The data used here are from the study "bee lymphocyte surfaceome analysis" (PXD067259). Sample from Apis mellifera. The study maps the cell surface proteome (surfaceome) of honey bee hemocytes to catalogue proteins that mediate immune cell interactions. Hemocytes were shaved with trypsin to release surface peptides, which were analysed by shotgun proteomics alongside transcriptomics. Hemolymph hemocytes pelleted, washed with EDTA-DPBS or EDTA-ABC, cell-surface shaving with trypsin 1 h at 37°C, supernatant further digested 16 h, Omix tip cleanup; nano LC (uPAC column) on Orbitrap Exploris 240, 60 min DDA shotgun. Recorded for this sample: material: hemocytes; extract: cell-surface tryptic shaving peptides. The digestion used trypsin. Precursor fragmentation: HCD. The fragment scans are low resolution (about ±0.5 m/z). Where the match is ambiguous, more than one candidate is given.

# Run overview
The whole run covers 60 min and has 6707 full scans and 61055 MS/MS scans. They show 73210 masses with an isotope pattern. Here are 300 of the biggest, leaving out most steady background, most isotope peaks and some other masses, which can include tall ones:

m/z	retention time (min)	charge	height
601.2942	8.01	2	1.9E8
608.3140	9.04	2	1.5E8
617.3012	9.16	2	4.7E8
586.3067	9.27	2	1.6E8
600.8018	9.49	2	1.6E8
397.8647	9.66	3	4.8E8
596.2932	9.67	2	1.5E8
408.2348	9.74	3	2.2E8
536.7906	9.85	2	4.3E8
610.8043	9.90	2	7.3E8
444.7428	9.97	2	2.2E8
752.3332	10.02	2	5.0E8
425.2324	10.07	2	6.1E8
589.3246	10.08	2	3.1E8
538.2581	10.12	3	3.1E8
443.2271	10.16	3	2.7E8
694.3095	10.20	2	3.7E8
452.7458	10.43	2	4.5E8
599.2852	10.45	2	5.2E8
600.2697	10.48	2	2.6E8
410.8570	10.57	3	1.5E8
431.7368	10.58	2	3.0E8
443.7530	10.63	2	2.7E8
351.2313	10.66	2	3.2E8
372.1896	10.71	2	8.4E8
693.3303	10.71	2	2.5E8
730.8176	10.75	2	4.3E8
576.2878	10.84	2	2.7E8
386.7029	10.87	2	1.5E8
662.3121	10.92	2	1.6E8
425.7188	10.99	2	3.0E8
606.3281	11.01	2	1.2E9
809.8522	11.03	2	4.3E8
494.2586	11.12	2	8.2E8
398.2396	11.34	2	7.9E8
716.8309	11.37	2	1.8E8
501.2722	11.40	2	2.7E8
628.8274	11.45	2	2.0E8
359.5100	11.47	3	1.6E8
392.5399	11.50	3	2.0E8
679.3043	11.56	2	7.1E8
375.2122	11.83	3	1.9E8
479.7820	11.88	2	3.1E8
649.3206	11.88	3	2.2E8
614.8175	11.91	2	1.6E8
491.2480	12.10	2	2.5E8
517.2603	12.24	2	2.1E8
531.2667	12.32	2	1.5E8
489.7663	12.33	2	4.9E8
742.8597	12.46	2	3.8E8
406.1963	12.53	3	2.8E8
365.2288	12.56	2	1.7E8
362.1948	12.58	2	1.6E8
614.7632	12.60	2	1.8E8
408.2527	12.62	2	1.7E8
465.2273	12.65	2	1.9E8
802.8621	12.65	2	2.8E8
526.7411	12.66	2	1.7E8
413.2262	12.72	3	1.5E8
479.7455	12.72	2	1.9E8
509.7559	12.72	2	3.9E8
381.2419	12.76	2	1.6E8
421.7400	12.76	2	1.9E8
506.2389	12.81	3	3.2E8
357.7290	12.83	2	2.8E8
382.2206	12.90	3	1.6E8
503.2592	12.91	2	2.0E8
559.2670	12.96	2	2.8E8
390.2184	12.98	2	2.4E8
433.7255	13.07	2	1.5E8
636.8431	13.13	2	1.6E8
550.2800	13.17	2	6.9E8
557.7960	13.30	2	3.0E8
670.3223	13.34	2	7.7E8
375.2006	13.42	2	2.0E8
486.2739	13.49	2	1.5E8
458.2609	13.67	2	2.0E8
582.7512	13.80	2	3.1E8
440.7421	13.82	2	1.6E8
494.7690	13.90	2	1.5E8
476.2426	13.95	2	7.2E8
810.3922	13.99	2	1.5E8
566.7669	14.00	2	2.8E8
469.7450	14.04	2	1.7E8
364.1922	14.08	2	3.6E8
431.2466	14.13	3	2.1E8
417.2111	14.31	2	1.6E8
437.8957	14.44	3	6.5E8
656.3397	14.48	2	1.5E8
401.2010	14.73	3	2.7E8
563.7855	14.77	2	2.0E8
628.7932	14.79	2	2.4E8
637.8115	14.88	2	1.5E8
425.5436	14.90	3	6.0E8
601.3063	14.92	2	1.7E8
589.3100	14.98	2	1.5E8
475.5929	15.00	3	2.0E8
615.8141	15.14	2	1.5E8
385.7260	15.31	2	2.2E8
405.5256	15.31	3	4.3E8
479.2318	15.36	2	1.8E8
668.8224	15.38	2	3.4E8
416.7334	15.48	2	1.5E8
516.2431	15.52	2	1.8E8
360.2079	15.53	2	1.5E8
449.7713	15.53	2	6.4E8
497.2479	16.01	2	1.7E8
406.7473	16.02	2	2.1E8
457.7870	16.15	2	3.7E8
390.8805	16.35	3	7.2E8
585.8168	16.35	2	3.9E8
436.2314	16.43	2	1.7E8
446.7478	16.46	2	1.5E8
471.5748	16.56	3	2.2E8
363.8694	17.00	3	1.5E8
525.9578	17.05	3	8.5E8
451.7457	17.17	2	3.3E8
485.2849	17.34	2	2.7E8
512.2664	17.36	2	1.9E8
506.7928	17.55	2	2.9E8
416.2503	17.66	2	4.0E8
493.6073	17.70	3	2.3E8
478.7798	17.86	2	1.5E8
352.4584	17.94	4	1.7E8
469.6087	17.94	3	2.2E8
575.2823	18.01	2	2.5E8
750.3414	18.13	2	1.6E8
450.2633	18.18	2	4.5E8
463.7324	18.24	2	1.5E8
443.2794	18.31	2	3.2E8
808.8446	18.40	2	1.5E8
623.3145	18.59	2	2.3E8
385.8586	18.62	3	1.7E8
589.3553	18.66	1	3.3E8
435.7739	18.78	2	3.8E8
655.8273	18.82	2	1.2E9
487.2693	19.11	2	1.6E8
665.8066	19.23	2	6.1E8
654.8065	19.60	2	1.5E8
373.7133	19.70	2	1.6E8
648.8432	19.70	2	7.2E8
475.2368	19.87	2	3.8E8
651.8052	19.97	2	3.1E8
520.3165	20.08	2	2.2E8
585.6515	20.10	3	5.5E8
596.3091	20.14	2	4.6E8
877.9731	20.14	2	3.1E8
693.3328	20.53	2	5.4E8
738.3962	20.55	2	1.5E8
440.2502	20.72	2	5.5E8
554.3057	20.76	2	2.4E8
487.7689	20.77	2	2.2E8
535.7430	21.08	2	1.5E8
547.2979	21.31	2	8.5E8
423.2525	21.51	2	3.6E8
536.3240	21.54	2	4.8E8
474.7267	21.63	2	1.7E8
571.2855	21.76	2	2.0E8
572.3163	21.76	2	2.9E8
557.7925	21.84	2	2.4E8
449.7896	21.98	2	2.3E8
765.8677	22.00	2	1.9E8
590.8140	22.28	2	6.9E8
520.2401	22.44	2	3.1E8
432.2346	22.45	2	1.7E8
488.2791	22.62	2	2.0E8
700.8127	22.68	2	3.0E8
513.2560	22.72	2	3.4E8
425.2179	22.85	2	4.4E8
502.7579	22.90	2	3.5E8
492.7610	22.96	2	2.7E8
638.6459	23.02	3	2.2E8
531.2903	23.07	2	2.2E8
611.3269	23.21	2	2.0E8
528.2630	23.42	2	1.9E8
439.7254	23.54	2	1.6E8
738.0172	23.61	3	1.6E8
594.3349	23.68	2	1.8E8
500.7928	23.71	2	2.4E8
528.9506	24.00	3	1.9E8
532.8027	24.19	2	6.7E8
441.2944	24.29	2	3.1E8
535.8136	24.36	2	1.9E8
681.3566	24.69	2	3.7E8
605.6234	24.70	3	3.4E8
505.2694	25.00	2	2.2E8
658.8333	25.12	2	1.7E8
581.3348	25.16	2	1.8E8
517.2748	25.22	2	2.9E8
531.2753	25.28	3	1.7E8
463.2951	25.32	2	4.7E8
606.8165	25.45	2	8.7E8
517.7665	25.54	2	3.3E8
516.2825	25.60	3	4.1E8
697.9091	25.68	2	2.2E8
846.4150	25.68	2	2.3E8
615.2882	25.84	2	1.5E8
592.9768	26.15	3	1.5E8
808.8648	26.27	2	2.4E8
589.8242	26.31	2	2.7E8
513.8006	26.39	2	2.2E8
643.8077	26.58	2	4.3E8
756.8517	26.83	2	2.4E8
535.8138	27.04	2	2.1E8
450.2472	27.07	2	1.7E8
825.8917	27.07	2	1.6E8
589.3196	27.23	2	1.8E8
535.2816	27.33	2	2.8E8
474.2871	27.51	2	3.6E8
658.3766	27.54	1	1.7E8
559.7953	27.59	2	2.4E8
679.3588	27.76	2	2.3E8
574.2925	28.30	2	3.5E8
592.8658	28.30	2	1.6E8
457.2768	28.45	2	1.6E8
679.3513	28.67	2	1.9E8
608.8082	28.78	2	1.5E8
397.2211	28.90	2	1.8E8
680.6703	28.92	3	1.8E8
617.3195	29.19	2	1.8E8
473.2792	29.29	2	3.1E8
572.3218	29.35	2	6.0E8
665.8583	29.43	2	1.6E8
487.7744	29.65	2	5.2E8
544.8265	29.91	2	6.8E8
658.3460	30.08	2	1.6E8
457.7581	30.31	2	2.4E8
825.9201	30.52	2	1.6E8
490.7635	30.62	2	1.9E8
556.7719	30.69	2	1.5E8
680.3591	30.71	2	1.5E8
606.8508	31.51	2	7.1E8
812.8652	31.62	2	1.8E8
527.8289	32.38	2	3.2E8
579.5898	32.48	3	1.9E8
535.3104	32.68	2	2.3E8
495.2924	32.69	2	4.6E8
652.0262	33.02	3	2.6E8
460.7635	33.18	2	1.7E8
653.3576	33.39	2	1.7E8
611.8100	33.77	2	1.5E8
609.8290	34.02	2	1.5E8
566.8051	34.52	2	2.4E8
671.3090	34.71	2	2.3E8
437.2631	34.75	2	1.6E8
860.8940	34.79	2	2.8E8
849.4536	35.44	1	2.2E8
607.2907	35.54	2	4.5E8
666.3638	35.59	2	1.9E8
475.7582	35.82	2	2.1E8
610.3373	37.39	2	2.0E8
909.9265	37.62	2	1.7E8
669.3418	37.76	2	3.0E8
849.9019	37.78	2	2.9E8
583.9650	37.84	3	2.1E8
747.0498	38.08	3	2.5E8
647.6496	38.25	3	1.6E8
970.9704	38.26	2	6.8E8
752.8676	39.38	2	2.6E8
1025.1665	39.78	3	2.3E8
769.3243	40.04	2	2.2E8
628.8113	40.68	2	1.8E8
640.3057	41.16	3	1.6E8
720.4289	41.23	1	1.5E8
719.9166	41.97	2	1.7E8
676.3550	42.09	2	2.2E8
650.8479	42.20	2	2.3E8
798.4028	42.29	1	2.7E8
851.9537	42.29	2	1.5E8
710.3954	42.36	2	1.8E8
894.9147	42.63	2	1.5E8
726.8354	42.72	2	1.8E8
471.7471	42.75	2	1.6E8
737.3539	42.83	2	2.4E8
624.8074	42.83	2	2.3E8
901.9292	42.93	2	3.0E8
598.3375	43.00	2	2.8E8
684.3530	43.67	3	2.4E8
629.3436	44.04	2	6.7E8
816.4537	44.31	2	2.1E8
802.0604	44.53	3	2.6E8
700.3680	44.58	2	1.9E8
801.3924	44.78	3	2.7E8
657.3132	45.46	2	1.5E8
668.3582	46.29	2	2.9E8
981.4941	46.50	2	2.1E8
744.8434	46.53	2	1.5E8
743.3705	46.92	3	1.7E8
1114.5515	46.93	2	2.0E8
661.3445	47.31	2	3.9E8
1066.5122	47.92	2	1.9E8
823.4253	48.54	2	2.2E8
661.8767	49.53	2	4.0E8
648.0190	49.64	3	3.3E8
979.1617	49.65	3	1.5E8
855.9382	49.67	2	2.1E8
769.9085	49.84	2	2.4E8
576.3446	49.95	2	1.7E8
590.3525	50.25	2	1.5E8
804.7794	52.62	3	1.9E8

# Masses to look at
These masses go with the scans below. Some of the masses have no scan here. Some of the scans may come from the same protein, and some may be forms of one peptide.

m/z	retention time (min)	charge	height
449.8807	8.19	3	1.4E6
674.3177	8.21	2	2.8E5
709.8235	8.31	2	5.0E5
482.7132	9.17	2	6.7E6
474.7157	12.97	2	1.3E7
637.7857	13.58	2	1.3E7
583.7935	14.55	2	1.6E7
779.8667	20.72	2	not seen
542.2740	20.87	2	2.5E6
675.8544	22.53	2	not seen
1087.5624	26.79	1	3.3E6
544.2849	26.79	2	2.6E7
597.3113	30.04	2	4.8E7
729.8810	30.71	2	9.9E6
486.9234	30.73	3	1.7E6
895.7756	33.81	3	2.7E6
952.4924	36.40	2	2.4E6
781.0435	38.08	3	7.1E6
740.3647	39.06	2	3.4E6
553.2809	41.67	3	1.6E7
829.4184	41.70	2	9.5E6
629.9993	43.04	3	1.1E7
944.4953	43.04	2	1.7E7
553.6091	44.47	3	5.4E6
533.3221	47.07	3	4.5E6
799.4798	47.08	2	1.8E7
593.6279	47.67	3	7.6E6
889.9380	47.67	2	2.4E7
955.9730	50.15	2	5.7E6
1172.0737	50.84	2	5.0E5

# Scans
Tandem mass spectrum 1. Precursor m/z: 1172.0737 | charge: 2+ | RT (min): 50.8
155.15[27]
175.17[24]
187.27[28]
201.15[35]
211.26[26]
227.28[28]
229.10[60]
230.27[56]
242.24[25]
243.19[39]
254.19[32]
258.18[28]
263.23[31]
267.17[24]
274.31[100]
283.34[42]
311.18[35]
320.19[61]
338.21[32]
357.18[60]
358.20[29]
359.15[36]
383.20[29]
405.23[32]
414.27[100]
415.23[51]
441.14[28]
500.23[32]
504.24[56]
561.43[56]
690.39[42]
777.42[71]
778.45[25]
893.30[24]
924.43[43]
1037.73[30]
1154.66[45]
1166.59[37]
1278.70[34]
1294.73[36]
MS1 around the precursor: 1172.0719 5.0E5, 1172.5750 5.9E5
Best match: LDFGVSDSDIQELFSEFGPLK, 0.99
From: THO complex subunit 4 (LOC725396, A0A7M7LKK4)
Peak labels: 414.27 y4, 777.42 y7, 357.18 y3, 229.10 b2, 561.43 y5, 504.24 a5, 924.43 y8, 690.39 y6, 243.19 y2-17, 1166.59 y10, 1294.73 y11, 201.15 a2, 405.23 a4, 1037.73 y9, 778.45 y7 13C, 242.24 y2-18

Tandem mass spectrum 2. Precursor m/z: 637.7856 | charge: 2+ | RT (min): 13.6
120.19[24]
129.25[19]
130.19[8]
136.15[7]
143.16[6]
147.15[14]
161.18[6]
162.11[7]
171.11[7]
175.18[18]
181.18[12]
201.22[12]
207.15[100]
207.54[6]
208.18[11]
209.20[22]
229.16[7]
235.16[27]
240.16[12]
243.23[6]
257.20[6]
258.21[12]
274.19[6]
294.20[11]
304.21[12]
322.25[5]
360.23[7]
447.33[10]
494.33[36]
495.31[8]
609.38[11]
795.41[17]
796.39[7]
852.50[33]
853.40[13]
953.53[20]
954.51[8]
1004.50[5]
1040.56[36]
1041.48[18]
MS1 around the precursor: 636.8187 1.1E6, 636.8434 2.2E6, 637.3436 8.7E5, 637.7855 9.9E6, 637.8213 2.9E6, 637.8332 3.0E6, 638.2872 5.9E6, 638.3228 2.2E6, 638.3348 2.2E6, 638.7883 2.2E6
Best match: SFSTGGEDGYVR, 0.99
From: Eukaryotic translation initiation factor 3 subunit I (409258, A0A7M7R5N5)
Peak labels: 207.15 a2, 494.33 y4, 1040.56 y10, 852.50 y8, 235.16 b2, 120.19 imm(F), 953.53 y9, 1041.48 y10 13C, 175.18 y1, 795.41 y7, 853.40 y8 13C, 304.21 b3-18, 609.38 y5, 294.20 a3, 954.51 y9 13C, 495.31 y4 13C, 136.15 imm(Y), 796.39 y7 13C, 274.19 y2, 257.20 y2-17, 322.25 b3

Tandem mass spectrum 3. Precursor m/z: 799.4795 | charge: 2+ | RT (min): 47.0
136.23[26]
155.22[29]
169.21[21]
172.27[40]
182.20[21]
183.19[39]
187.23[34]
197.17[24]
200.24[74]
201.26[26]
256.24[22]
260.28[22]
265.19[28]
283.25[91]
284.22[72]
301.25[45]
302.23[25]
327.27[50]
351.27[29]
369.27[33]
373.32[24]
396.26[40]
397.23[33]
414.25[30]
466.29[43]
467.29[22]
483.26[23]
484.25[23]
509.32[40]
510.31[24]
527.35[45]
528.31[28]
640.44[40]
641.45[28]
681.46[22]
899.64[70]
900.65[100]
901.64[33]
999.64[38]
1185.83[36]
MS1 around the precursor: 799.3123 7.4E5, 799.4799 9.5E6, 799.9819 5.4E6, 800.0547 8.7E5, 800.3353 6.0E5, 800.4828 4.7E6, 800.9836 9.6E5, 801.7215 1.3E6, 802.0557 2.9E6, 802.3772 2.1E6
Best match: QATISVVPSAASLIIK, 0.90
From: Large ribosomal subunit protein uL11 (550715, A0A7M7H5N4)
Peak labels: 283.25 b3-18, 200.24 b2, 899.64 y9, 301.25 b3, 172.27 a2, 396.26 b4-18, 183.19 b2-17, 414.25 b4, 373.32 y3, 484.25 b5-17, 483.26 b5-18, 260.28 y2, 681.46 b7-18, 182.20 b2-18

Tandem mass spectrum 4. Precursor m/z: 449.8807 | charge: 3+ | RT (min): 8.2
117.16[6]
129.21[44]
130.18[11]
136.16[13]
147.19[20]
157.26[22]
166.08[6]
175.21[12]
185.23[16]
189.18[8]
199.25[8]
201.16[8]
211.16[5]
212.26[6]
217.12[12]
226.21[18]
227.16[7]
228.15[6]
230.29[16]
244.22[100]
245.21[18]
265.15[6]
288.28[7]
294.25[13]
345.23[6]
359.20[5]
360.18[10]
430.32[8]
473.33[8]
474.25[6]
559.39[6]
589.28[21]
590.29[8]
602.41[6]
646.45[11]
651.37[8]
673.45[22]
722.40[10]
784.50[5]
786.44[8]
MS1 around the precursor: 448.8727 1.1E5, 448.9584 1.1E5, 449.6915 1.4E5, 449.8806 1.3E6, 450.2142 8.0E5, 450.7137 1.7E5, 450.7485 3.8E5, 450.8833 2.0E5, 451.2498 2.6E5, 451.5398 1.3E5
Best match: TKDEDISEADPK, 0.99
From: Ectonucleoside triphosphate diphosphohydrolase 5 isoform X1 (LOC551373, A0A7M7MN89)
Peak labels: 244.22 y2, 129.21 y1-18, 589.28 b5, 147.19 y1, 226.21 y2-18, 230.29 b2, 646.45 y6, 430.32 y4, 590.29 b5 13C, 559.39 y5, 345.23 b3, 212.26 b2-18, 359.20 y3

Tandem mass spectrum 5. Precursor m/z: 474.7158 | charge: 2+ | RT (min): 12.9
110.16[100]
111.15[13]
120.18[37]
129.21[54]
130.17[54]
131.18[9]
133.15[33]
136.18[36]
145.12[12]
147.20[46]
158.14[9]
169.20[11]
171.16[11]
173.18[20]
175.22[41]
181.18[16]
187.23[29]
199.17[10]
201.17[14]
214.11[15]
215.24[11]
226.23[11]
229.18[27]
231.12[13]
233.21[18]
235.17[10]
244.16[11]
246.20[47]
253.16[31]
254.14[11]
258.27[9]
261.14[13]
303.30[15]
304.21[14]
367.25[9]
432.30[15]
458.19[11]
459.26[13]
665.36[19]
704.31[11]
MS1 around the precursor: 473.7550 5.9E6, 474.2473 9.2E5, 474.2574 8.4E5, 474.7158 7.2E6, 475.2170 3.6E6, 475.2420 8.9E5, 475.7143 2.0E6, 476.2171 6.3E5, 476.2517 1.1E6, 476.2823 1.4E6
Best match: HDMFDGVK, 0.98
From: THO complex subunit 4 (LOC725396, A0A7M7LKK4)
Peak labels: 129.21 y1-18, 246.20 y2, 147.20 y1, 120.18 imm(F), 253.16 b2, 229.18 y2-17, 303.30 y3, 235.17 b2-18

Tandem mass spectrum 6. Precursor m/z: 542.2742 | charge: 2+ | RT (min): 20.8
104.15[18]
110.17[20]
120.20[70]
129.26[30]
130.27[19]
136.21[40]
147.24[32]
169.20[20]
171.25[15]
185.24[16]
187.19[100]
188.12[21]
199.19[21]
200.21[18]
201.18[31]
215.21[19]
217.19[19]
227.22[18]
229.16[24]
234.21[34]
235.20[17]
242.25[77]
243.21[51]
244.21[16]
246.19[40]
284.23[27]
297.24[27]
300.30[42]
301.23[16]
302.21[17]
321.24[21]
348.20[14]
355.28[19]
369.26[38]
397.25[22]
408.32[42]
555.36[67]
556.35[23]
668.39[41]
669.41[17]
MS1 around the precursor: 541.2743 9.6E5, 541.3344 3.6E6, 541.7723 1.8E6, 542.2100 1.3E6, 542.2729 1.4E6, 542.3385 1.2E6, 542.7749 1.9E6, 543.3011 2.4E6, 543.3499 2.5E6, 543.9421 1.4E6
Best match: EGDLLFSSSK selected as M+1, 0.99
From: Eukaryotic translation initiation factor 3 subunit I (409258, A0A7M7R5N5)
Peak labels: 187.19 b2, 120.20 imm(F), 555.36 y5, 408.32 y4, 668.39 y6, 234.21 y2, 147.24 y1, 129.26 y1-18, 284.23 b3-18, 556.35 y5 13C, 397.25 b4-18, 321.24 y3, 169.20 b2-18, 217.19 y2-17, 302.21 b3, 669.41 y6 13C

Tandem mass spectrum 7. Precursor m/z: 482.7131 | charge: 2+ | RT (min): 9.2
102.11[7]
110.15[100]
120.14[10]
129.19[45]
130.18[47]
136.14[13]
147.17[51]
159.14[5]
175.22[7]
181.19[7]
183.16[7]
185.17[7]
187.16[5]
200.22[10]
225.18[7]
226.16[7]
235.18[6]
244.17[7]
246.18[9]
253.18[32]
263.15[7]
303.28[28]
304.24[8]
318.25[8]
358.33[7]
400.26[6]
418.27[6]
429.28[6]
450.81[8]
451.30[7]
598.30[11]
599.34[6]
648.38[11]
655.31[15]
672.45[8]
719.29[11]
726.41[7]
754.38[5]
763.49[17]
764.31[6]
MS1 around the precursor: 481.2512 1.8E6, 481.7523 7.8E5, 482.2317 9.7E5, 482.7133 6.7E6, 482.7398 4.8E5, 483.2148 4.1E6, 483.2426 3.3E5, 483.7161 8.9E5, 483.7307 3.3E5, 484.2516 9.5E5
Against scan 5, the neutral mass is about 15.99 Da heavier. Shared peaks include that scan's b2, y1, y2 and y3.
Best match: HDM(+15.99)FDGVK, 0.99
From: THO complex subunit 4 (LOC725396, A0A7M7LKK4)
Peak labels: 147.17 y1, 130.18 y1-17, 129.19 y1-18, 253.18 b2, 303.28 y3, 719.29 b6, 120.14 imm(F), 246.18 y2, 225.18 a2, 235.18 b2-18, 418.27 y4

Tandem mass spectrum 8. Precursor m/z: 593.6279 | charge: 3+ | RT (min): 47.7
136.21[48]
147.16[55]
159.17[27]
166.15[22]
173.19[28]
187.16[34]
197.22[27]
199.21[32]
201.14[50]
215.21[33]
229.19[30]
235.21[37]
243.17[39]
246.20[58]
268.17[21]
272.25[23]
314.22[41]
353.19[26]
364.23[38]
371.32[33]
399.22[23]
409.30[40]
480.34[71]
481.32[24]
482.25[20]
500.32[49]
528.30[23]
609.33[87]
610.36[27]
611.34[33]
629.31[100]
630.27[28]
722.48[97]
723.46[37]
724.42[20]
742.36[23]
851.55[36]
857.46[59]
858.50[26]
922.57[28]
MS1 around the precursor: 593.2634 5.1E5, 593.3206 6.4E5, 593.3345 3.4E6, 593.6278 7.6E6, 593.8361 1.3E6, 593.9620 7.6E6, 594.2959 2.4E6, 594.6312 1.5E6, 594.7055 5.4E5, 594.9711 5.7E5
Best match: TPTAEELDAELEAYVK, 0.99
From: THO complex subunit 4 (LOC725396, A0A7M7LKK4)
Peak labels: 629.31 b6, 722.48 y6, 609.33 y5, 480.34 y4, 857.46 b8, 246.20 y2, 147.16 y1, 500.32 b5, 136.21 imm(Y), 409.30 y3, 723.46 y6 13C, 851.55 y7, 611.34 b6-18, 371.32 b4, 199.21 b2, 229.19 y2-17, 630.27 b6 13C, 922.57 y8, 610.36 y5 13C, 858.50 b8 13C, 353.19 b4-18, 481.32 y4 13C, 742.36 b7, 272.25 a3

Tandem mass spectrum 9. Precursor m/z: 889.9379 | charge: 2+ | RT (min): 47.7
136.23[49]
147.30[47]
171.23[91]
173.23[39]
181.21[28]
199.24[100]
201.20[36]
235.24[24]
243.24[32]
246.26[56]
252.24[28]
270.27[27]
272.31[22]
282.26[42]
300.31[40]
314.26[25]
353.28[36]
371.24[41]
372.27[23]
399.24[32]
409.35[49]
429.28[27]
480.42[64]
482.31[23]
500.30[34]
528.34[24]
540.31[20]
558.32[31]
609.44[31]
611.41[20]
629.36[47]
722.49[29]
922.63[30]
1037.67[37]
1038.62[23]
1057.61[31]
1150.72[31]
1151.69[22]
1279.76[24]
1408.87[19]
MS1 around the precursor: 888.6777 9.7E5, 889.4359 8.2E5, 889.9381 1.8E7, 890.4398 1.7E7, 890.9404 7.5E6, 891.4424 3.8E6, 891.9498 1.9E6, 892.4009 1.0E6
The same neutral mass as scan 8, in a different charge state and at about the same time. The peaks in common include that scan's b6, y1, y2, y3, y4, y5, y6 and y8.
Best match: TPTAEELDAELEAYVK, 0.99
From: THO complex subunit 4 (LOC725396, A0A7M7LKK4)
Peak labels: 199.24 b2, 171.23 a2, 480.42 y4, 246.26 y2, 136.23 imm(Y), 409.35 y3, 629.36 b6, 147.30 y1, 282.26 b3-18, 371.24 b4, 300.31 b3, 1037.67 y9, 353.28 b4-18, 500.30 b5, 609.44 y5, 1057.61 b10, 1150.72 y10, 922.63 y8, 722.49 y6, 181.21 b2-18, 1279.76 y11, 1038.62 y9 13C, 482.31 b5-18, 272.31 a3, 1151.69 y10 13C, 611.41 b6-18, 1408.87 y12

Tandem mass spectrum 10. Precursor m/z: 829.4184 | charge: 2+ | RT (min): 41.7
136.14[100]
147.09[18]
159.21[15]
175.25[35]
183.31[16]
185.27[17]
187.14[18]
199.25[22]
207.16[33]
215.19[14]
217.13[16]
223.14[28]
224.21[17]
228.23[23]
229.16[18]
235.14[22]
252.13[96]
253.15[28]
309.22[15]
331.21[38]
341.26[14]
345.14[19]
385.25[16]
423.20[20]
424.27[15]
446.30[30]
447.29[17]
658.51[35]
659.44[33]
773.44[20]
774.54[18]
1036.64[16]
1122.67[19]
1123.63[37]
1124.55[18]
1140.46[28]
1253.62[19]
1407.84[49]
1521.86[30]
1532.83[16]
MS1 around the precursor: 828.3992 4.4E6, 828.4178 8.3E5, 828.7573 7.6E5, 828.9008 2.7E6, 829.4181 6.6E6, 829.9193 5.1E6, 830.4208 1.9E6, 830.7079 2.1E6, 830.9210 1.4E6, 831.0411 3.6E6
Best match: HNGNLSFDDIVSIAR, 0.99
From: Large ribosomal subunit protein uL11 (550715, A0A7M7H5N4)
Peak labels: 252.13 b2, 175.25 y1, 658.51 y6, 446.30 y4, 228.23 y2-18, 235.14 b2-17, 423.20 b4, 773.44 y7, 1122.67 y10, 309.22 b3, 341.26 y3-18

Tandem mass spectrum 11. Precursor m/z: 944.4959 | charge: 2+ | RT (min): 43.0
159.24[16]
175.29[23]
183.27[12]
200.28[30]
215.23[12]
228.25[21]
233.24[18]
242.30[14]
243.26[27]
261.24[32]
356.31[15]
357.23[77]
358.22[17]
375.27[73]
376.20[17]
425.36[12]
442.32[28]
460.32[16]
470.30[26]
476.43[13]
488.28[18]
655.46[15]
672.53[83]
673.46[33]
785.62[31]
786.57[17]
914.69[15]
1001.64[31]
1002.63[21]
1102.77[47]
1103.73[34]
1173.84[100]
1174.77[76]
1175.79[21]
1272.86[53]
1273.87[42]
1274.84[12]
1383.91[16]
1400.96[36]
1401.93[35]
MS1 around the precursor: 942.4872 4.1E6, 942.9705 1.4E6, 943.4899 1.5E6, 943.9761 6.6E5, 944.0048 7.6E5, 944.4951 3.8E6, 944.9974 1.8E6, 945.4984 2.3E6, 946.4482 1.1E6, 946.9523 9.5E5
Best match: EMNIQVATSEIPVTSIR, 0.98
From: THO complex subunit 4 (LOC725396, A0A7M7LKK4)
Peak labels: 1173.84 y11, 672.53 y6, 357.23 b3-18, 1174.77 y11 13C, 375.27 b3, 1272.86 y12, 1102.77 y10, 1273.87 y12 13C, 1400.96 y13, 1401.93 y13 13C, 673.46 y6 13C, 261.24 b2, 1001.64 y9, 785.62 y7, 243.26 b2-18, 470.30 b4-18, 175.29 y1, 1002.63 y9 13C, 488.28 b4, 233.24 a2, 376.20 b3 13C, 1383.91 y13-17, 460.32 a4, 914.69 y8, 655.46 y6-17, 476.43 y4

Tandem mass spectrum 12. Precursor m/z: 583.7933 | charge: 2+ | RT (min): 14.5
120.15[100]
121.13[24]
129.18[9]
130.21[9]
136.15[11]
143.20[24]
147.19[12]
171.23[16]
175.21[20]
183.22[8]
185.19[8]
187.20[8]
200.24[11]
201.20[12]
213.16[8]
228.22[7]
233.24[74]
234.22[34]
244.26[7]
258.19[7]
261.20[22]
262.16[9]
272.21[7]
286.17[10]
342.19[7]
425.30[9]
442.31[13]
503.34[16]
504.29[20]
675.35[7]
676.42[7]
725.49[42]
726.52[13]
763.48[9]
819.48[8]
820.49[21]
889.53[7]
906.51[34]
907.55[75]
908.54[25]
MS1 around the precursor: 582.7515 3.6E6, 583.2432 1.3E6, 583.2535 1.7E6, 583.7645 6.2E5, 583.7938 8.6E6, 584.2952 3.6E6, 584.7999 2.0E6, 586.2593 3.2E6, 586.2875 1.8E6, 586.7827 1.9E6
Best match: FLSGSGDNTLR, 0.99
From: Eukaryotic translation initiation factor 3 subunit I (409258, A0A7M7R5N5)
Peak labels: 233.24 a2, 906.51 y9, 261.20 b2, 175.21 y1, 503.34 y4, 819.48 y8, 244.26 b2-17, 675.35 y6, 889.53 y9-17

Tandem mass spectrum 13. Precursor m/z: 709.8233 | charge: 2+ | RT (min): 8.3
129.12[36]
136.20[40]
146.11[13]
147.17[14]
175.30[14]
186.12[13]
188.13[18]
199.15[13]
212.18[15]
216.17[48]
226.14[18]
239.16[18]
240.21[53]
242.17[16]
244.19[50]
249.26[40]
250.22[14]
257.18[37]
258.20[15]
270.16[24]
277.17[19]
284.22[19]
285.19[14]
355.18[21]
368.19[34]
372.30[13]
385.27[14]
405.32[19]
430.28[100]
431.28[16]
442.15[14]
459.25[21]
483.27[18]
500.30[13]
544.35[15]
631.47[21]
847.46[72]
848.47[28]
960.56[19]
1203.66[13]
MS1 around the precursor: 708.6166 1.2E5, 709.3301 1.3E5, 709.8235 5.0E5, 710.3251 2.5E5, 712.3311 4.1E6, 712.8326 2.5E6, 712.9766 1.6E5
Best match: NTNEISESNPGEK, 0.99
From: Myoneurin (LOC725494, A0A7M7G830)
Peak labels: 430.28 y4, 847.46 y8, 216.17 b2, 129.12 y1-18, 848.47 y8 13C, 631.47 y6, 459.25 b4, 960.56 y9, 188.13 a2, 544.35 y5, 442.15 b4-17, 147.17 y1, 199.15 b2-17, 1203.66 y11

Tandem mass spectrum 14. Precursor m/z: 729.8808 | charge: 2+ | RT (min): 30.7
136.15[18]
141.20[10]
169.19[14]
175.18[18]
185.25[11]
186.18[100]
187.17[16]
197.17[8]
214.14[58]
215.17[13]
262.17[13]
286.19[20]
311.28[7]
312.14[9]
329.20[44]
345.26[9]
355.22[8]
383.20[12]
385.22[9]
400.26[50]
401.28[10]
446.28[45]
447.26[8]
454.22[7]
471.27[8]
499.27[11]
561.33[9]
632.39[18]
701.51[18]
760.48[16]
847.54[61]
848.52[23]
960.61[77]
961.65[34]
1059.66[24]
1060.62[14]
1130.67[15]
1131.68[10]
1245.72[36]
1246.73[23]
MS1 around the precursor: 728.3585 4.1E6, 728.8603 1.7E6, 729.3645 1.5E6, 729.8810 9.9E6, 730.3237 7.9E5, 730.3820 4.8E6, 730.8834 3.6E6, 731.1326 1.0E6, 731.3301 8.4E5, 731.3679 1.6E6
Best match: NVDAVLSQADAISR, 0.99
From: Eukaryotic translation initiation factor 3 subunit I (409258, A0A7M7R5N5)
Peak labels: 186.18 a2, 960.61 y9, 847.54 y8, 214.14 b2, 400.26 b4, 446.28 y4, 329.20 b3, 1245.72 y12, 961.65 y9 13C, 1059.66 y10, 848.52 y8 13C, 1246.73 y12 13C, 632.39 y6, 175.18 y1, 760.48 y7, 1130.67 y11, 1060.62 y10 13C, 262.17 y2, 383.20 b4-17, 499.27 b5, 401.28 b4 13C, 1131.68 y11 13C, 312.14 b3-17, 561.33 y5, 197.17 b2-17, 471.27 a5, 447.26 y4 13C, 311.28 b3-18

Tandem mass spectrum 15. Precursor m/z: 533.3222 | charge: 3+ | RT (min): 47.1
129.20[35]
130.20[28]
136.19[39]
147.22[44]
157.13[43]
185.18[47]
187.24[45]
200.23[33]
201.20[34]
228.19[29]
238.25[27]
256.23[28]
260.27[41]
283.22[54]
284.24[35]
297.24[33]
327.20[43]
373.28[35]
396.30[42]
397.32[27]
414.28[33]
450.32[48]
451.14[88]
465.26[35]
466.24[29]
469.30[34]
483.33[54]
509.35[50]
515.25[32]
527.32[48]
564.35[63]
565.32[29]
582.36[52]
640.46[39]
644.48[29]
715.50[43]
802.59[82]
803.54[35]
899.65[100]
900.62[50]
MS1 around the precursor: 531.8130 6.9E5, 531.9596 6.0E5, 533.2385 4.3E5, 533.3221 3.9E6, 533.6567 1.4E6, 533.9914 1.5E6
Same neutral mass as scan 3, at another charge and at about the same time. The peaks in common include scan 3's b2, b4, y2, y3 and y9.
Best match: QATISVVPSAASLIIK, 0.99
From: Large ribosomal subunit protein uL11 (550715, A0A7M7H5N4)
Peak labels: 899.65 y9, 802.59 y8, 283.22 b3-18, 483.33 b5-18, 582.36 b6-18, 900.62 y9 13C, 450.32 y9(2+), 187.24 y3(2+), 147.22 y1, 715.50 y7, 396.30 b4-18, 260.27 y2, 373.28 y3, 129.20 y1-18, 803.54 y8 13C, 200.23 b2, 414.28 b4, 644.48 y6

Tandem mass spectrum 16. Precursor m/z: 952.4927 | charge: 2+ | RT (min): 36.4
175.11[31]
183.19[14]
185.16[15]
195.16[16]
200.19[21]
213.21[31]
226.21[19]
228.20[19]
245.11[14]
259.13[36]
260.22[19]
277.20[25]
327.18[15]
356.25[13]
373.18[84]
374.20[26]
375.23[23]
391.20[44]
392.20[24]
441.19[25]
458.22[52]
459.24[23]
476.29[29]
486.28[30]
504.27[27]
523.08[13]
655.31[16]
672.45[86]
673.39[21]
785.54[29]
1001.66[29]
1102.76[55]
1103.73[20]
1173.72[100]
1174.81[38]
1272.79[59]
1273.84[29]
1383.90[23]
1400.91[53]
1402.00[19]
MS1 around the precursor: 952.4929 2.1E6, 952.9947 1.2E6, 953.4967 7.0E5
Compared with scan 11, the neutral mass is about 15.99 Da heavier. The peaks in common include scan 11's y1, y6, y7, y9, y10, y11, y12 and y13. Shifted by that mass: that scan's b2 to 277.20, b3 to 391.20, b4 to 504.27.
Best match: EM(+15.99)NIQVATSEIPVTSIR, 0.99
From: THO complex subunit 4 (LOC725396, A0A7M7LKK4)
Peak labels: 1173.72 y11, 672.45 y6, 373.18 b3-18, 1272.79 y12, 1102.76 y10, 1400.91 y13, 458.22 y8(2+), 391.20 b3, 1174.81 y11 13C, 259.13 b2-18, 175.11 y1, 486.28 b4-18, 785.54 y7, 476.29 y4 or a4, 1001.66 y9, 1273.84 y12 13C, 504.27 b4, 277.20 b2, 1383.90 y13-17, 673.39 y6 13C, 1103.73 y10 13C, 1402.00 y13 13C

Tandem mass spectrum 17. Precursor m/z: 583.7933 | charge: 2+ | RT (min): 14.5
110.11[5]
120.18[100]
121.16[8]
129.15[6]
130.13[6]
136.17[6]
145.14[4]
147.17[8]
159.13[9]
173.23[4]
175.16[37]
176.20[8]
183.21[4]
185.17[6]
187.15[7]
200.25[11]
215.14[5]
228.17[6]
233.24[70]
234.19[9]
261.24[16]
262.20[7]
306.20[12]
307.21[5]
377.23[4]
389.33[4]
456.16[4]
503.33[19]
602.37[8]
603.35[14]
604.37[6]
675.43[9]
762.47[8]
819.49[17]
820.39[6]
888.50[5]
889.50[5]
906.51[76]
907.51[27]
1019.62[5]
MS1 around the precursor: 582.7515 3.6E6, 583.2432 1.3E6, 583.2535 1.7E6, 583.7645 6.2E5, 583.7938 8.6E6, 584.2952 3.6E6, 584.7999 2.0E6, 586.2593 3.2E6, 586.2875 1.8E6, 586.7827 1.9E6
The same precursor as scan 12 and at about the same time. Recurring here: that scan's b2, y1, y4, y6, y8 and y9.
Best match: FLSGSGDNTLR, 0.99
From: Eukaryotic translation initiation factor 3 subunit I (409258, A0A7M7R5N5)
Peak labels: 906.51 y9, 233.24 a2, 175.16 y1, 907.51 y9 13C, 503.33 y4, 819.49 y8, 261.24 b2, 675.43 y6, 762.47 y7, 820.39 y8 13C, 888.50 y9-18, 1019.62 y10, 377.23 a4, 389.33 y3

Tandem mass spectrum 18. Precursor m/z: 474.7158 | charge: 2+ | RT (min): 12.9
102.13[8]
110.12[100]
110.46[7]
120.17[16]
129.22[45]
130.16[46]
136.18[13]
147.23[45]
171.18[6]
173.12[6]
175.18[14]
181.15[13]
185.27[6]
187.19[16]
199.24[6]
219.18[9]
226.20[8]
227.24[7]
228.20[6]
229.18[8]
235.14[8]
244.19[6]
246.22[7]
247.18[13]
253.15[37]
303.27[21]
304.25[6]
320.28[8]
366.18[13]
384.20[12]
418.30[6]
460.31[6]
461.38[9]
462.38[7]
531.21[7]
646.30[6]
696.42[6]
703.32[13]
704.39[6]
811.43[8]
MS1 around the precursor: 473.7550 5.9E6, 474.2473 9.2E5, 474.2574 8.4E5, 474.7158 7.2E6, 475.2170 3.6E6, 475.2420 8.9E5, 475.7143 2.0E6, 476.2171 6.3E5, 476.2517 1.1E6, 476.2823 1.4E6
Same precursor as scan 5 and at about the same time. Recurring here: scan 5's b2, y1, y2 and y3.
Best match: HDMFDGVK, 0.99
From: THO complex subunit 4 (LOC725396, A0A7M7LKK4)
Peak labels: 130.16 y1-17, 147.23 y1, 129.22 y1-18, 253.15 b2, 303.27 y3, 120.17 imm(F), 703.32 b6, 366.18 b3-18, 384.20 b3, 229.18 y2-17, 235.14 b2-18, 811.43 y7, 531.21 b4, 246.22 y2, 646.30 b5, 704.39 b6 13C, 696.42 y6, 418.30 y4

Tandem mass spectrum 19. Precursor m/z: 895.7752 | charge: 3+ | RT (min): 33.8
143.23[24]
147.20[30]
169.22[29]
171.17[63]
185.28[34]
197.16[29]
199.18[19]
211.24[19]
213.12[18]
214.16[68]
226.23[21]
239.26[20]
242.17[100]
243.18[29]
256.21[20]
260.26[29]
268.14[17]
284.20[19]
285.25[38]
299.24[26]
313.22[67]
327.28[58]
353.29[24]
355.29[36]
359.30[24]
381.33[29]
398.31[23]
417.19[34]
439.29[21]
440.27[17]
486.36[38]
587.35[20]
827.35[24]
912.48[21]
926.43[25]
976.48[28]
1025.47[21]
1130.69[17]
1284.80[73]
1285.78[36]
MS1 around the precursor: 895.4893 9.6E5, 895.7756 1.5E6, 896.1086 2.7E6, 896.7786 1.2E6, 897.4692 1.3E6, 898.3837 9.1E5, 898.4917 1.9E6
Best match: VAAALPGM(+15.99)DSTENKPPEDMQEVVLK, 0.75; else VAAALPGMDSTENKPPEDM(+15.99)QEVVLK, 0.15
The site of the modification is ambiguous.
From: Ras-related protein Rab6 isoform X2 (409004, A0A7M7R385)
Peak labels under the best match: 242.17 b3, 1284.80 y11, 214.16 a3, 313.22 b4, 171.17 b2, 285.25 a4, 1285.78 y11 13C, 147.20 y1, 260.26 y2, 359.30 y3, 143.23 a2, 398.31 a5, 587.35 y5, 1130.69 y20(2+)

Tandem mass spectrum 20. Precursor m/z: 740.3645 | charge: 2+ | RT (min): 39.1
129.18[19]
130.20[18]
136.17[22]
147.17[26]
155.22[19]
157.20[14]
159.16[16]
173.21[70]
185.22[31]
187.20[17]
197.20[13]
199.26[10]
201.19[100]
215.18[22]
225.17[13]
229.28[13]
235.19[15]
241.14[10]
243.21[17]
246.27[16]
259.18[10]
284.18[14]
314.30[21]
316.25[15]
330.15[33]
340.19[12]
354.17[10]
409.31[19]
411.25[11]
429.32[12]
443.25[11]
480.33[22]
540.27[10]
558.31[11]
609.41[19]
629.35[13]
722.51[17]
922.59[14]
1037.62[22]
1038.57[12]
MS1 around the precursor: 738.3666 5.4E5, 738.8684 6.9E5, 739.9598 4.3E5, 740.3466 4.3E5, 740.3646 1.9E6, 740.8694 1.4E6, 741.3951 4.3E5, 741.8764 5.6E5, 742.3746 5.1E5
Compared with scan 9, this peptide measures about 299.15 Da lighter. Recurring here: scan 9's y1, y2, y3, y4, y5, y6, y8 and y9. Moved by the same mass: that scan's b5 to 201.19 (b2 here), b6 to 330.15 (b3 here).
Best match: AEELDAELEAYVK, 0.99
From: THO complex subunit 4 (LOC725396, A0A7M7LKK4)
Peak labels: 201.19 b2, 173.21 a2, 330.15 b3, 147.17 y1, 480.33 y4, 1037.62 y9, 136.17 imm(Y), 129.18 y1-18, 609.41 y5, 409.31 y3, 722.51 y6, 246.27 y2, 922.59 y8, 229.28 y2-17, 629.35 b6, 1038.57 y9 13C, 443.25 b4, 558.31 b5, 540.27 b5-18

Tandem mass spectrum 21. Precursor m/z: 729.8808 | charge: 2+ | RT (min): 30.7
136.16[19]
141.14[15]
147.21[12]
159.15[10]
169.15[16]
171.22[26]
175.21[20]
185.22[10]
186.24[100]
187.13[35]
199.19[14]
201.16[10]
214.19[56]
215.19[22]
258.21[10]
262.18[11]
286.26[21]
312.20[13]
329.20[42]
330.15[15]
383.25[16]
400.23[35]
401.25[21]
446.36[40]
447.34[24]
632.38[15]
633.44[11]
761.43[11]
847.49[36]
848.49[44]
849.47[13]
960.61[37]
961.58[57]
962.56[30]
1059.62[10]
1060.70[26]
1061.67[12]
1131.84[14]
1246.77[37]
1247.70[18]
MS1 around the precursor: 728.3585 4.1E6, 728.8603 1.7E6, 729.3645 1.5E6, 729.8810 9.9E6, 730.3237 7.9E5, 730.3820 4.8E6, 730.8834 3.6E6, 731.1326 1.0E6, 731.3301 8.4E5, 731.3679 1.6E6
Same precursor as scan 14 and at about the same time. The peaks in common include scan 14's b4, y1, y2, y4, y6, y8, y9 and y10.
Best match: NVDAVLSQADAISR, 0.99
From: Eukaryotic translation initiation factor 3 subunit I (409258, A0A7M7R5N5)
Peak labels: 186.24 a2, 214.19 b2, 329.20 b3, 446.36 y4, 960.61 y9, 847.49 y8, 400.23 b4, 175.21 y1, 383.25 b4-17, 632.38 y6, 312.20 b3-17, 262.18 y2, 1059.62 y10

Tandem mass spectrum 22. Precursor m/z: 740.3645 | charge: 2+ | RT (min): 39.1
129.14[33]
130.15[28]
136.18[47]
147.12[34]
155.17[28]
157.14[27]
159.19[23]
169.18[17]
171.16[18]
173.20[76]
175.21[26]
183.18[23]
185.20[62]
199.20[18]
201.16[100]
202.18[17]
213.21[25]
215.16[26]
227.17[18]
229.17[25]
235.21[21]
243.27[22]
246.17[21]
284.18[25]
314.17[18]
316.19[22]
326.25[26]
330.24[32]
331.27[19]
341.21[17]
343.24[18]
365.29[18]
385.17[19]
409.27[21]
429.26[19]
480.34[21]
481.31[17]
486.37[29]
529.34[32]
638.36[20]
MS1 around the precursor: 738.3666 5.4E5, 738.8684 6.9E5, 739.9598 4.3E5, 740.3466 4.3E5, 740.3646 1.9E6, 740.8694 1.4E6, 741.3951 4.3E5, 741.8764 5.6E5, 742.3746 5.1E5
The same precursor as scan 20 and at about the same time. The peaks in common include that scan's b2, b3, y1, y2, y3 and y4.
Best match: AEELDAELEAYVK, 0.99
From: THO complex subunit 4 (LOC725396, A0A7M7LKK4)
Peak labels: 201.16 b2, 173.20 a2, 136.18 imm(Y), 147.12 y1, 129.14 y1-18, 330.24 b3, 229.17 y2-17, 183.18 b2-18, 246.17 y2, 409.27 y3, 480.34 y4

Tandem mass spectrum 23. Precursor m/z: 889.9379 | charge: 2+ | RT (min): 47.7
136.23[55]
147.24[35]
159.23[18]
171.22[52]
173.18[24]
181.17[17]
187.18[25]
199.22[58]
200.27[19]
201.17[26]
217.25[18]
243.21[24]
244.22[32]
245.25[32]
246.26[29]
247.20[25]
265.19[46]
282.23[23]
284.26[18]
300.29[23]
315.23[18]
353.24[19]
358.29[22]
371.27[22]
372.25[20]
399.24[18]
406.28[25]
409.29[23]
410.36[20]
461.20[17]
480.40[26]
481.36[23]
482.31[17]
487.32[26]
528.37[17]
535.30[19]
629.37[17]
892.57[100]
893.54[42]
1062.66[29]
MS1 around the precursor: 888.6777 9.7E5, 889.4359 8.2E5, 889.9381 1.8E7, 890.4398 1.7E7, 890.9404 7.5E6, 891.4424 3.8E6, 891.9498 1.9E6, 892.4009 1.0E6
The same precursor as scan 9 and at about the same time. The peaks in common include that scan's b2, b3, b4, b6, y1, y2, y3 and y4.
Best match: TPTAEELDAELEAYVK, 0.99
From: THO complex subunit 4 (LOC725396, A0A7M7LKK4)
Peak labels: 199.22 b2, 136.23 imm(Y), 171.22 a2, 147.24 y1, 246.26 y2, 480.40 y4, 300.29 b3, 409.29 y3, 282.23 b3-18, 371.27 b4, 353.24 b4-18, 629.37 b6, 181.17 b2-18

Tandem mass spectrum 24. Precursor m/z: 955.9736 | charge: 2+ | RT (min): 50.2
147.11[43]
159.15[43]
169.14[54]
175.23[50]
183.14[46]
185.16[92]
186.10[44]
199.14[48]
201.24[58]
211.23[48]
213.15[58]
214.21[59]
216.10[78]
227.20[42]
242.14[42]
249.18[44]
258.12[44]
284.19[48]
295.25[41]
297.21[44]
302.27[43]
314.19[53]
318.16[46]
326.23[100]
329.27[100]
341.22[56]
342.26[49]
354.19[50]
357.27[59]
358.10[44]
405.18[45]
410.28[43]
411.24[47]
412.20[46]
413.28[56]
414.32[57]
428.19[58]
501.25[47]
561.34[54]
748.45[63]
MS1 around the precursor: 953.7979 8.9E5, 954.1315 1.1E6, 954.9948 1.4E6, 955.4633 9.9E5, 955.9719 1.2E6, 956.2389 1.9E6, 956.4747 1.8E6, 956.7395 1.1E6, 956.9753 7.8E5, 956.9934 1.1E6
Compared with scan 1, this peptide measures about 432.20 Da lighter. Recurring here: that scan's y3, y4 and y5.
Best match: VSDSDIQELFSEFGPLK, 0.70
From: THO complex subunit 4 (LOC725396, A0A7M7LKK4), if the peptide is right
Peak labels: 357.27 y3, 414.32 y4, 169.14 b2-18, 561.34 y5, 284.19 b3-18, 147.11 y1, 302.27 b3, 159.15 a2

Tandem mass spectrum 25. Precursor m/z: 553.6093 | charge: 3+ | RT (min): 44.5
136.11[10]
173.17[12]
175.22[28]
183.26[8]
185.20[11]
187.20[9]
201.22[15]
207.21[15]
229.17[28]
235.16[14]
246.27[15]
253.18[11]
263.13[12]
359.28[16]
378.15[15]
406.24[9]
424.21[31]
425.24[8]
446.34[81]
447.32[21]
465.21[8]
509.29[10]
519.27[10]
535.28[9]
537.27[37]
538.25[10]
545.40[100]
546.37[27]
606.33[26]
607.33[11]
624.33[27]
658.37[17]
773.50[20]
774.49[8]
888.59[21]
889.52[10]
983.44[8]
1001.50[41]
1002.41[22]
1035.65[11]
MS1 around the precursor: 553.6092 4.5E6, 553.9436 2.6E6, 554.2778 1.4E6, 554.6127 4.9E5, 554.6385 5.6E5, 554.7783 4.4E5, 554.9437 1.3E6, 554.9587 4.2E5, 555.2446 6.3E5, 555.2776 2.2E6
Against scan 10, this peptide measures about 0.98 Da heavier. Recurring here: that scan's y1, y4, y6 and y7.
Best match: HN(+0.98)GNLSFDDIVSIAR, 0.85; else HNGN(+0.98)LSFDDIVSIAR, 0.10
The site of the modification is ambiguous.
From: Large ribosomal subunit protein uL11 (550715, A0A7M7H5N4)
Peak labels under the best match: 545.40 y5, 446.34 y4, 1001.50 b9, 537.27 b5, 424.21 b4, 175.22 y1, 229.17 y2-17, 546.37 y5 13C, 624.33 b6, 606.33 b6-18, 1002.41 b9 13C, 447.32 y4 13C, 888.59 y8, 773.50 y7, 658.37 y6, 359.28 y3, 246.27 y2, 235.16 b2-18, 1035.65 y9, 253.18 b2, 509.29 a5 or y9-18(2+), 889.52 y8 13C, 538.25 b5 13C, 519.27 b5-18, 406.24 b4-18, 774.49 y7 13C, 425.24 b4 13C, 983.44 b9-18

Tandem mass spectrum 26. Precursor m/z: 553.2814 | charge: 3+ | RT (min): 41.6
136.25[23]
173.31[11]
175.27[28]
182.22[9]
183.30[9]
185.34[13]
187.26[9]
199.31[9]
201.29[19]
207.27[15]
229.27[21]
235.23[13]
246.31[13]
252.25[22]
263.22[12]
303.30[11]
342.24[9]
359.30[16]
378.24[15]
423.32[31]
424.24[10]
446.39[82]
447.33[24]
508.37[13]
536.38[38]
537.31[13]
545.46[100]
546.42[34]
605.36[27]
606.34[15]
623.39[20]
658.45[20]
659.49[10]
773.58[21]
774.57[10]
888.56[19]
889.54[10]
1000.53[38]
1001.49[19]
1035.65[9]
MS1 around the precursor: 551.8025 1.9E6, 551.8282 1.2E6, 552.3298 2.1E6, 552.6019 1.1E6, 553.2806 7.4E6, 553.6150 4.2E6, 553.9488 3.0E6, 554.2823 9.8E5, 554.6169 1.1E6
The same neutral mass as scan 10, at another charge and at about the same time. Recurring here: scan 10's b2, b4, y1, y4, y6 and y7.
Best match: HNGNLSFDDIVSIAR, 0.99
From: Large ribosomal subunit protein uL11 (550715, A0A7M7H5N4)
Peak labels: 545.46 y5, 446.39 y4, 536.38 b5, 1000.53 b9, 546.42 y5 13C, 423.32 b4, 175.27 y1, 605.36 b6-18, 447.33 y4 13C, 252.25 b2, 229.27 y2-17, 773.58 y7, 623.39 b6, 658.45 y6, 1001.49 b9 13C, 888.56 y8, 359.30 y3, 246.31 y2, 508.37 a5, 235.23 b2-17, 537.31 b5 13C, 774.57 y7 13C, 659.49 y6 13C, 424.24 b4 13C, 889.54 y8 13C, 1035.65 y9

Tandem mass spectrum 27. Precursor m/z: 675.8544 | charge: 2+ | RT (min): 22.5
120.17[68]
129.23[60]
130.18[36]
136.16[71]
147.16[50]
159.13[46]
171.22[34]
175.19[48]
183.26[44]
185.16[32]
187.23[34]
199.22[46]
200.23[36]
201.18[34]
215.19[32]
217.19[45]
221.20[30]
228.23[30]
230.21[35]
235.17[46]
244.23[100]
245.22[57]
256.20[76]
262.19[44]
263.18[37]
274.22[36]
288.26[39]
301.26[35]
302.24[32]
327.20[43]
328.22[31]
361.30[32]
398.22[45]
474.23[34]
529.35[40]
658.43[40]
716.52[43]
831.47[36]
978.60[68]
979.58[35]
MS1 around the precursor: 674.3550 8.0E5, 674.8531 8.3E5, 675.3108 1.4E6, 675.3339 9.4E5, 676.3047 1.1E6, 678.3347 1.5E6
Best match: SSVVFDQQVVSR, 0.99
From: Wiskott-Aldrich syndrome protein family member (410922, A0A7M7GWQ8)
Peak labels: 256.20 b3-18, 120.17 imm(F), 978.60 y8, 147.16 a2, 175.19 y1 or b2, 262.19 y2, 716.52 y6, 831.47 y7, 274.22 b3, 979.58 y8 13C, 361.30 y3

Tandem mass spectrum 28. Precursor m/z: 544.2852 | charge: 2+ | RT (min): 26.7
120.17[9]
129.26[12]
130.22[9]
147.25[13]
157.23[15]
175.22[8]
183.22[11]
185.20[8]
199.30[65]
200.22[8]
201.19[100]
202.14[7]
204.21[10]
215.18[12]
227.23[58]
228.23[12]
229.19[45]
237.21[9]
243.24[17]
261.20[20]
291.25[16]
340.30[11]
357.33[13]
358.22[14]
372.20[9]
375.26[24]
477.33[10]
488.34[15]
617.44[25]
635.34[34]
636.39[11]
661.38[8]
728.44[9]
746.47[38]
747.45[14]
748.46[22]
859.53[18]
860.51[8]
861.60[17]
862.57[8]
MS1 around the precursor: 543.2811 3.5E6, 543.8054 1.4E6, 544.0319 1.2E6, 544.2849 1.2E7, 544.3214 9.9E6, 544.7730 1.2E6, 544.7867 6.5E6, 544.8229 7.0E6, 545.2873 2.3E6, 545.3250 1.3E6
Best match: DLIEEINGGK, 0.99
From: Large ribosomal subunit protein uL11 (550715, A0A7M7H5N4)
Peak labels: 201.19 a2, 229.19 b2, 746.47 y7, 617.44 y6, 375.26 y4, 261.20 y3, 859.53 y8, 243.24 y3-18, 488.34 y5, 747.45 y7 13C, 358.22 y4-17, 357.33 y4-18, 147.25 y1, 129.26 y1-18, 204.21 y2, 728.44 y7-18, 860.51 y8 13C

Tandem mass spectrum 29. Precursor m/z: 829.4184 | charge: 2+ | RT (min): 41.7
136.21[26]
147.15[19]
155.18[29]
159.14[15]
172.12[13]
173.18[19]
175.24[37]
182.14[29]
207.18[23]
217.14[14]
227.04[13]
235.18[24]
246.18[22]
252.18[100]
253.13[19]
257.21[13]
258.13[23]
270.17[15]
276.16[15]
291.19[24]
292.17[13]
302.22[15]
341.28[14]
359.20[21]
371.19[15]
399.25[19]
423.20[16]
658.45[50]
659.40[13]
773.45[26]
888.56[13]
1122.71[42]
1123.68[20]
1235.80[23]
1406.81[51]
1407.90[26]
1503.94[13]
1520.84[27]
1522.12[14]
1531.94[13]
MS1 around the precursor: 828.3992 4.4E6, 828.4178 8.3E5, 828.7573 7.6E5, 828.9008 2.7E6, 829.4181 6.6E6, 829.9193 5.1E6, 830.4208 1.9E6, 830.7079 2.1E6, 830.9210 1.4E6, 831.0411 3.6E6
Same precursor as scan 10 and at about the same time. Recurring here: scan 10's b2, b4, y1, y6, y7 and y10.
Best match: HNGNLSFDDIVSIAR, 0.99
From: Large ribosomal subunit protein uL11 (550715, A0A7M7H5N4)
Peak labels: 252.18 b2, 1406.81 y13, 658.45 y6, 1122.71 y10, 175.24 y1, 1520.84 y14, 773.45 y7, 1407.90 y13 13C, 235.18 b2-17, 291.19 b3-18, 1235.80 y11, 246.18 y2, 359.20 y3, 1123.68 y10 13C, 423.20 b4, 341.28 y3-18, 659.40 y6 13C, 888.56 y8

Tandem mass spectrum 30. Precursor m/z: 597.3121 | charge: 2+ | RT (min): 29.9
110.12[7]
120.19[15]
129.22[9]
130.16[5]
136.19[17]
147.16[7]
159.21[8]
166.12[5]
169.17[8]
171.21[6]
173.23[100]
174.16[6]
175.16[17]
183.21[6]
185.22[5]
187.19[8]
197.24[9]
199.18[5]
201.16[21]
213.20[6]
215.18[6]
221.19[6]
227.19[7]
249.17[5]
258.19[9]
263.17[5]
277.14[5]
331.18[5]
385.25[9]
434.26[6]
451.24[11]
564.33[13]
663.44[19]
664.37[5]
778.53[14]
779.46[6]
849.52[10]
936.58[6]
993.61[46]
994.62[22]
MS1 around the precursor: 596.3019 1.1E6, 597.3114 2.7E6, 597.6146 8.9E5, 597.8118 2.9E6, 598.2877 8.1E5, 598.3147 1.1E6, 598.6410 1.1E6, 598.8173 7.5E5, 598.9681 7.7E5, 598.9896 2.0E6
Best match: SLGSADVIFER, 0.99
From: THO complex subunit 4 (LOC725396, A0A7M7LKK4)
Peak labels: 173.23 a2, 993.61 y9, 994.62 y9 13C, 201.16 b2, 663.44 y5, 175.16 y1, 120.19 imm(F), 778.53 y6, 564.33 y4, 451.24 y3, 849.52 y7, 258.19 b3, 183.21 b2-18, 779.46 y6 13C, 936.58 y8, 434.26 y3-17, 664.37 y5 13C

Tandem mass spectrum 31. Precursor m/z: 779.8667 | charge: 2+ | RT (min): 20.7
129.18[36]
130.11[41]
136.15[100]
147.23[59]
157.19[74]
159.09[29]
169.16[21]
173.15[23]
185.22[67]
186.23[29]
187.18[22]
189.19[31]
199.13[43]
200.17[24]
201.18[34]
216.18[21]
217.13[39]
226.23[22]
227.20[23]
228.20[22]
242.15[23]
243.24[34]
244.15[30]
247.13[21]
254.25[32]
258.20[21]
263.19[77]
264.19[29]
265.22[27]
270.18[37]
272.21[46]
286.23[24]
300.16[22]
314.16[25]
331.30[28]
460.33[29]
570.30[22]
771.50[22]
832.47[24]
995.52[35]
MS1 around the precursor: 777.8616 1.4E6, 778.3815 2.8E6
Best match: LASEYYNEEELAK, 0.99
From: U4/U6.U5 tri-snRNP-associated protein 1 (LOC409347, A0A7M7TF02)
Peak labels: 136.15 imm(Y), 157.19 a2, 185.22 b2, 147.23 y1, 272.21 b3, 130.11 y1-17, 129.18 y1-18, 995.52 y8, 201.18 y2-17, 254.25 b3-18, 460.33 y4, 331.30 y3, 832.47 y7

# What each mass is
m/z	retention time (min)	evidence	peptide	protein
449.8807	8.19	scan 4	TKDEDISEADPK	Ectonucleoside triphosphate diphosphohydrolase 5 isoform X1 (A0A7M7MN89)
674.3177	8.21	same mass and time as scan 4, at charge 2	TKDEDISEADPK	Ectonucleoside triphosphate diphosphohydrolase 5 isoform X1 (A0A7M7MN89)
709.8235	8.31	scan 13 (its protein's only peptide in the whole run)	NTNEISESNPGEK	Myoneurin (A0A7M7G830) (rests on one peptide)
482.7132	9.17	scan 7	HDM(+15.99)FDGVK	THO complex subunit 4 (A0A7M7LKK4)
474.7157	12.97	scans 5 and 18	HDMFDGVK	THO complex subunit 4 (A0A7M7LKK4)
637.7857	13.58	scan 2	SFSTGGEDGYVR	Eukaryotic translation initiation factor 3 subunit I (A0A7M7R5N5)
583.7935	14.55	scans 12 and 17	FLSGSGDNTLR	Eukaryotic translation initiation factor 3 subunit I (A0A7M7R5N5)
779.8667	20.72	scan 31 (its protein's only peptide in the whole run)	LASEYYNEEELAK	U4/U6.U5 tri-snRNP-associated protein 1 (A0A7M7TF02) (rests on one peptide)
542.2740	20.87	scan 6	EGDLLFSSSK selected as M+1	Eukaryotic translation initiation factor 3 subunit I (A0A7M7R5N5)
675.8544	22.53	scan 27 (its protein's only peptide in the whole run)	SSVVFDQQVVSR	Wiskott-Aldrich syndrome protein family member (A0A7M7GWQ8) (rests on one peptide)
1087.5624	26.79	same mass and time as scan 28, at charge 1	DLIEEINGGK	Large ribosomal subunit protein uL11 (A0A7M7H5N4)
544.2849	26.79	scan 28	DLIEEINGGK	Large ribosomal subunit protein uL11 (A0A7M7H5N4)
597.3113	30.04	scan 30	SLGSADVIFER	THO complex subunit 4 (A0A7M7LKK4)
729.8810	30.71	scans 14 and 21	NVDAVLSQADAISR	Eukaryotic translation initiation factor 3 subunit I (A0A7M7R5N5)
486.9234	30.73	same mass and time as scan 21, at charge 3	NVDAVLSQADAISR	Eukaryotic translation initiation factor 3 subunit I (A0A7M7R5N5)
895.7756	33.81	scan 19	VAAALPGM(+15.99)DSTENKPPEDMQEVVLK (site uncertain)	Ras-related protein Rab6 isoform X2 (A0A7M7R385)
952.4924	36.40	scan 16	EM(+15.99)NIQVATSEIPVTSIR	THO complex subunit 4 (A0A7M7LKK4)
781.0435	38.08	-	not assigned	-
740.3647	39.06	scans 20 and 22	AEELDAELEAYVK	THO complex subunit 4 (A0A7M7LKK4)
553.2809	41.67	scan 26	HNGNLSFDDIVSIAR	Large ribosomal subunit protein uL11 (A0A7M7H5N4)
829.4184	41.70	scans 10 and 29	HNGNLSFDDIVSIAR	Large ribosomal subunit protein uL11 (A0A7M7H5N4)
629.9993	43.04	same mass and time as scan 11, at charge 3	EMNIQVATSEIPVTSIR	THO complex subunit 4 (A0A7M7LKK4)
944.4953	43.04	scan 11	EMNIQVATSEIPVTSIR	THO complex subunit 4 (A0A7M7LKK4)
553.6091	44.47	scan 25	HN(+0.98)GNLSFDDIVSIAR (site uncertain)	Large ribosomal subunit protein uL11 (A0A7M7H5N4)
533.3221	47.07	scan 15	QATISVVPSAASLIIK	Large ribosomal subunit protein uL11 (A0A7M7H5N4)
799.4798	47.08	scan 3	QATISVVPSAASLIIK	Large ribosomal subunit protein uL11 (A0A7M7H5N4)
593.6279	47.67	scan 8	TPTAEELDAELEAYVK	THO complex subunit 4 (A0A7M7LKK4)
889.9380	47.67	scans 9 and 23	TPTAEELDAELEAYVK	THO complex subunit 4 (A0A7M7LKK4)
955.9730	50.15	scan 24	VSDSDIQELFSEFGPLK (uncertain)	THO complex subunit 4 (A0A7M7LKK4), if the peptide is right
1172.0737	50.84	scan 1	LDFGVSDSDIQELFSEFGPLK	THO complex subunit 4 (A0A7M7LKK4)

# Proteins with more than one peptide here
- Scans 1, 5, 7, 8, 9, 11, 16, 18, 20, 22, 23 and 30: 6 peptides of THO complex subunit 4 (LOC725396, A0A7M7LKK4). These scans cover residues 78-85, 105-125, 137-147, 167-183 and 231-246 of its 249 residues. Scan 24 may belong here too.
- Scans 2, 6, 12, 14, 17 and 21: 4 peptides of Eukaryotic translation initiation factor 3 subunit I (409258, A0A7M7R5N5). These scans cover residues 21-30, 67-77, 129-142 and 300-311 of its 326 residues.
- Scans 3, 10, 15, 25, 26, 28 and 29: 3 peptides of Large ribosomal subunit protein uL11 (550715, A0A7M7H5N4). These scans cover residues 68-83, 100-114 and 150-159 of its 165 residues.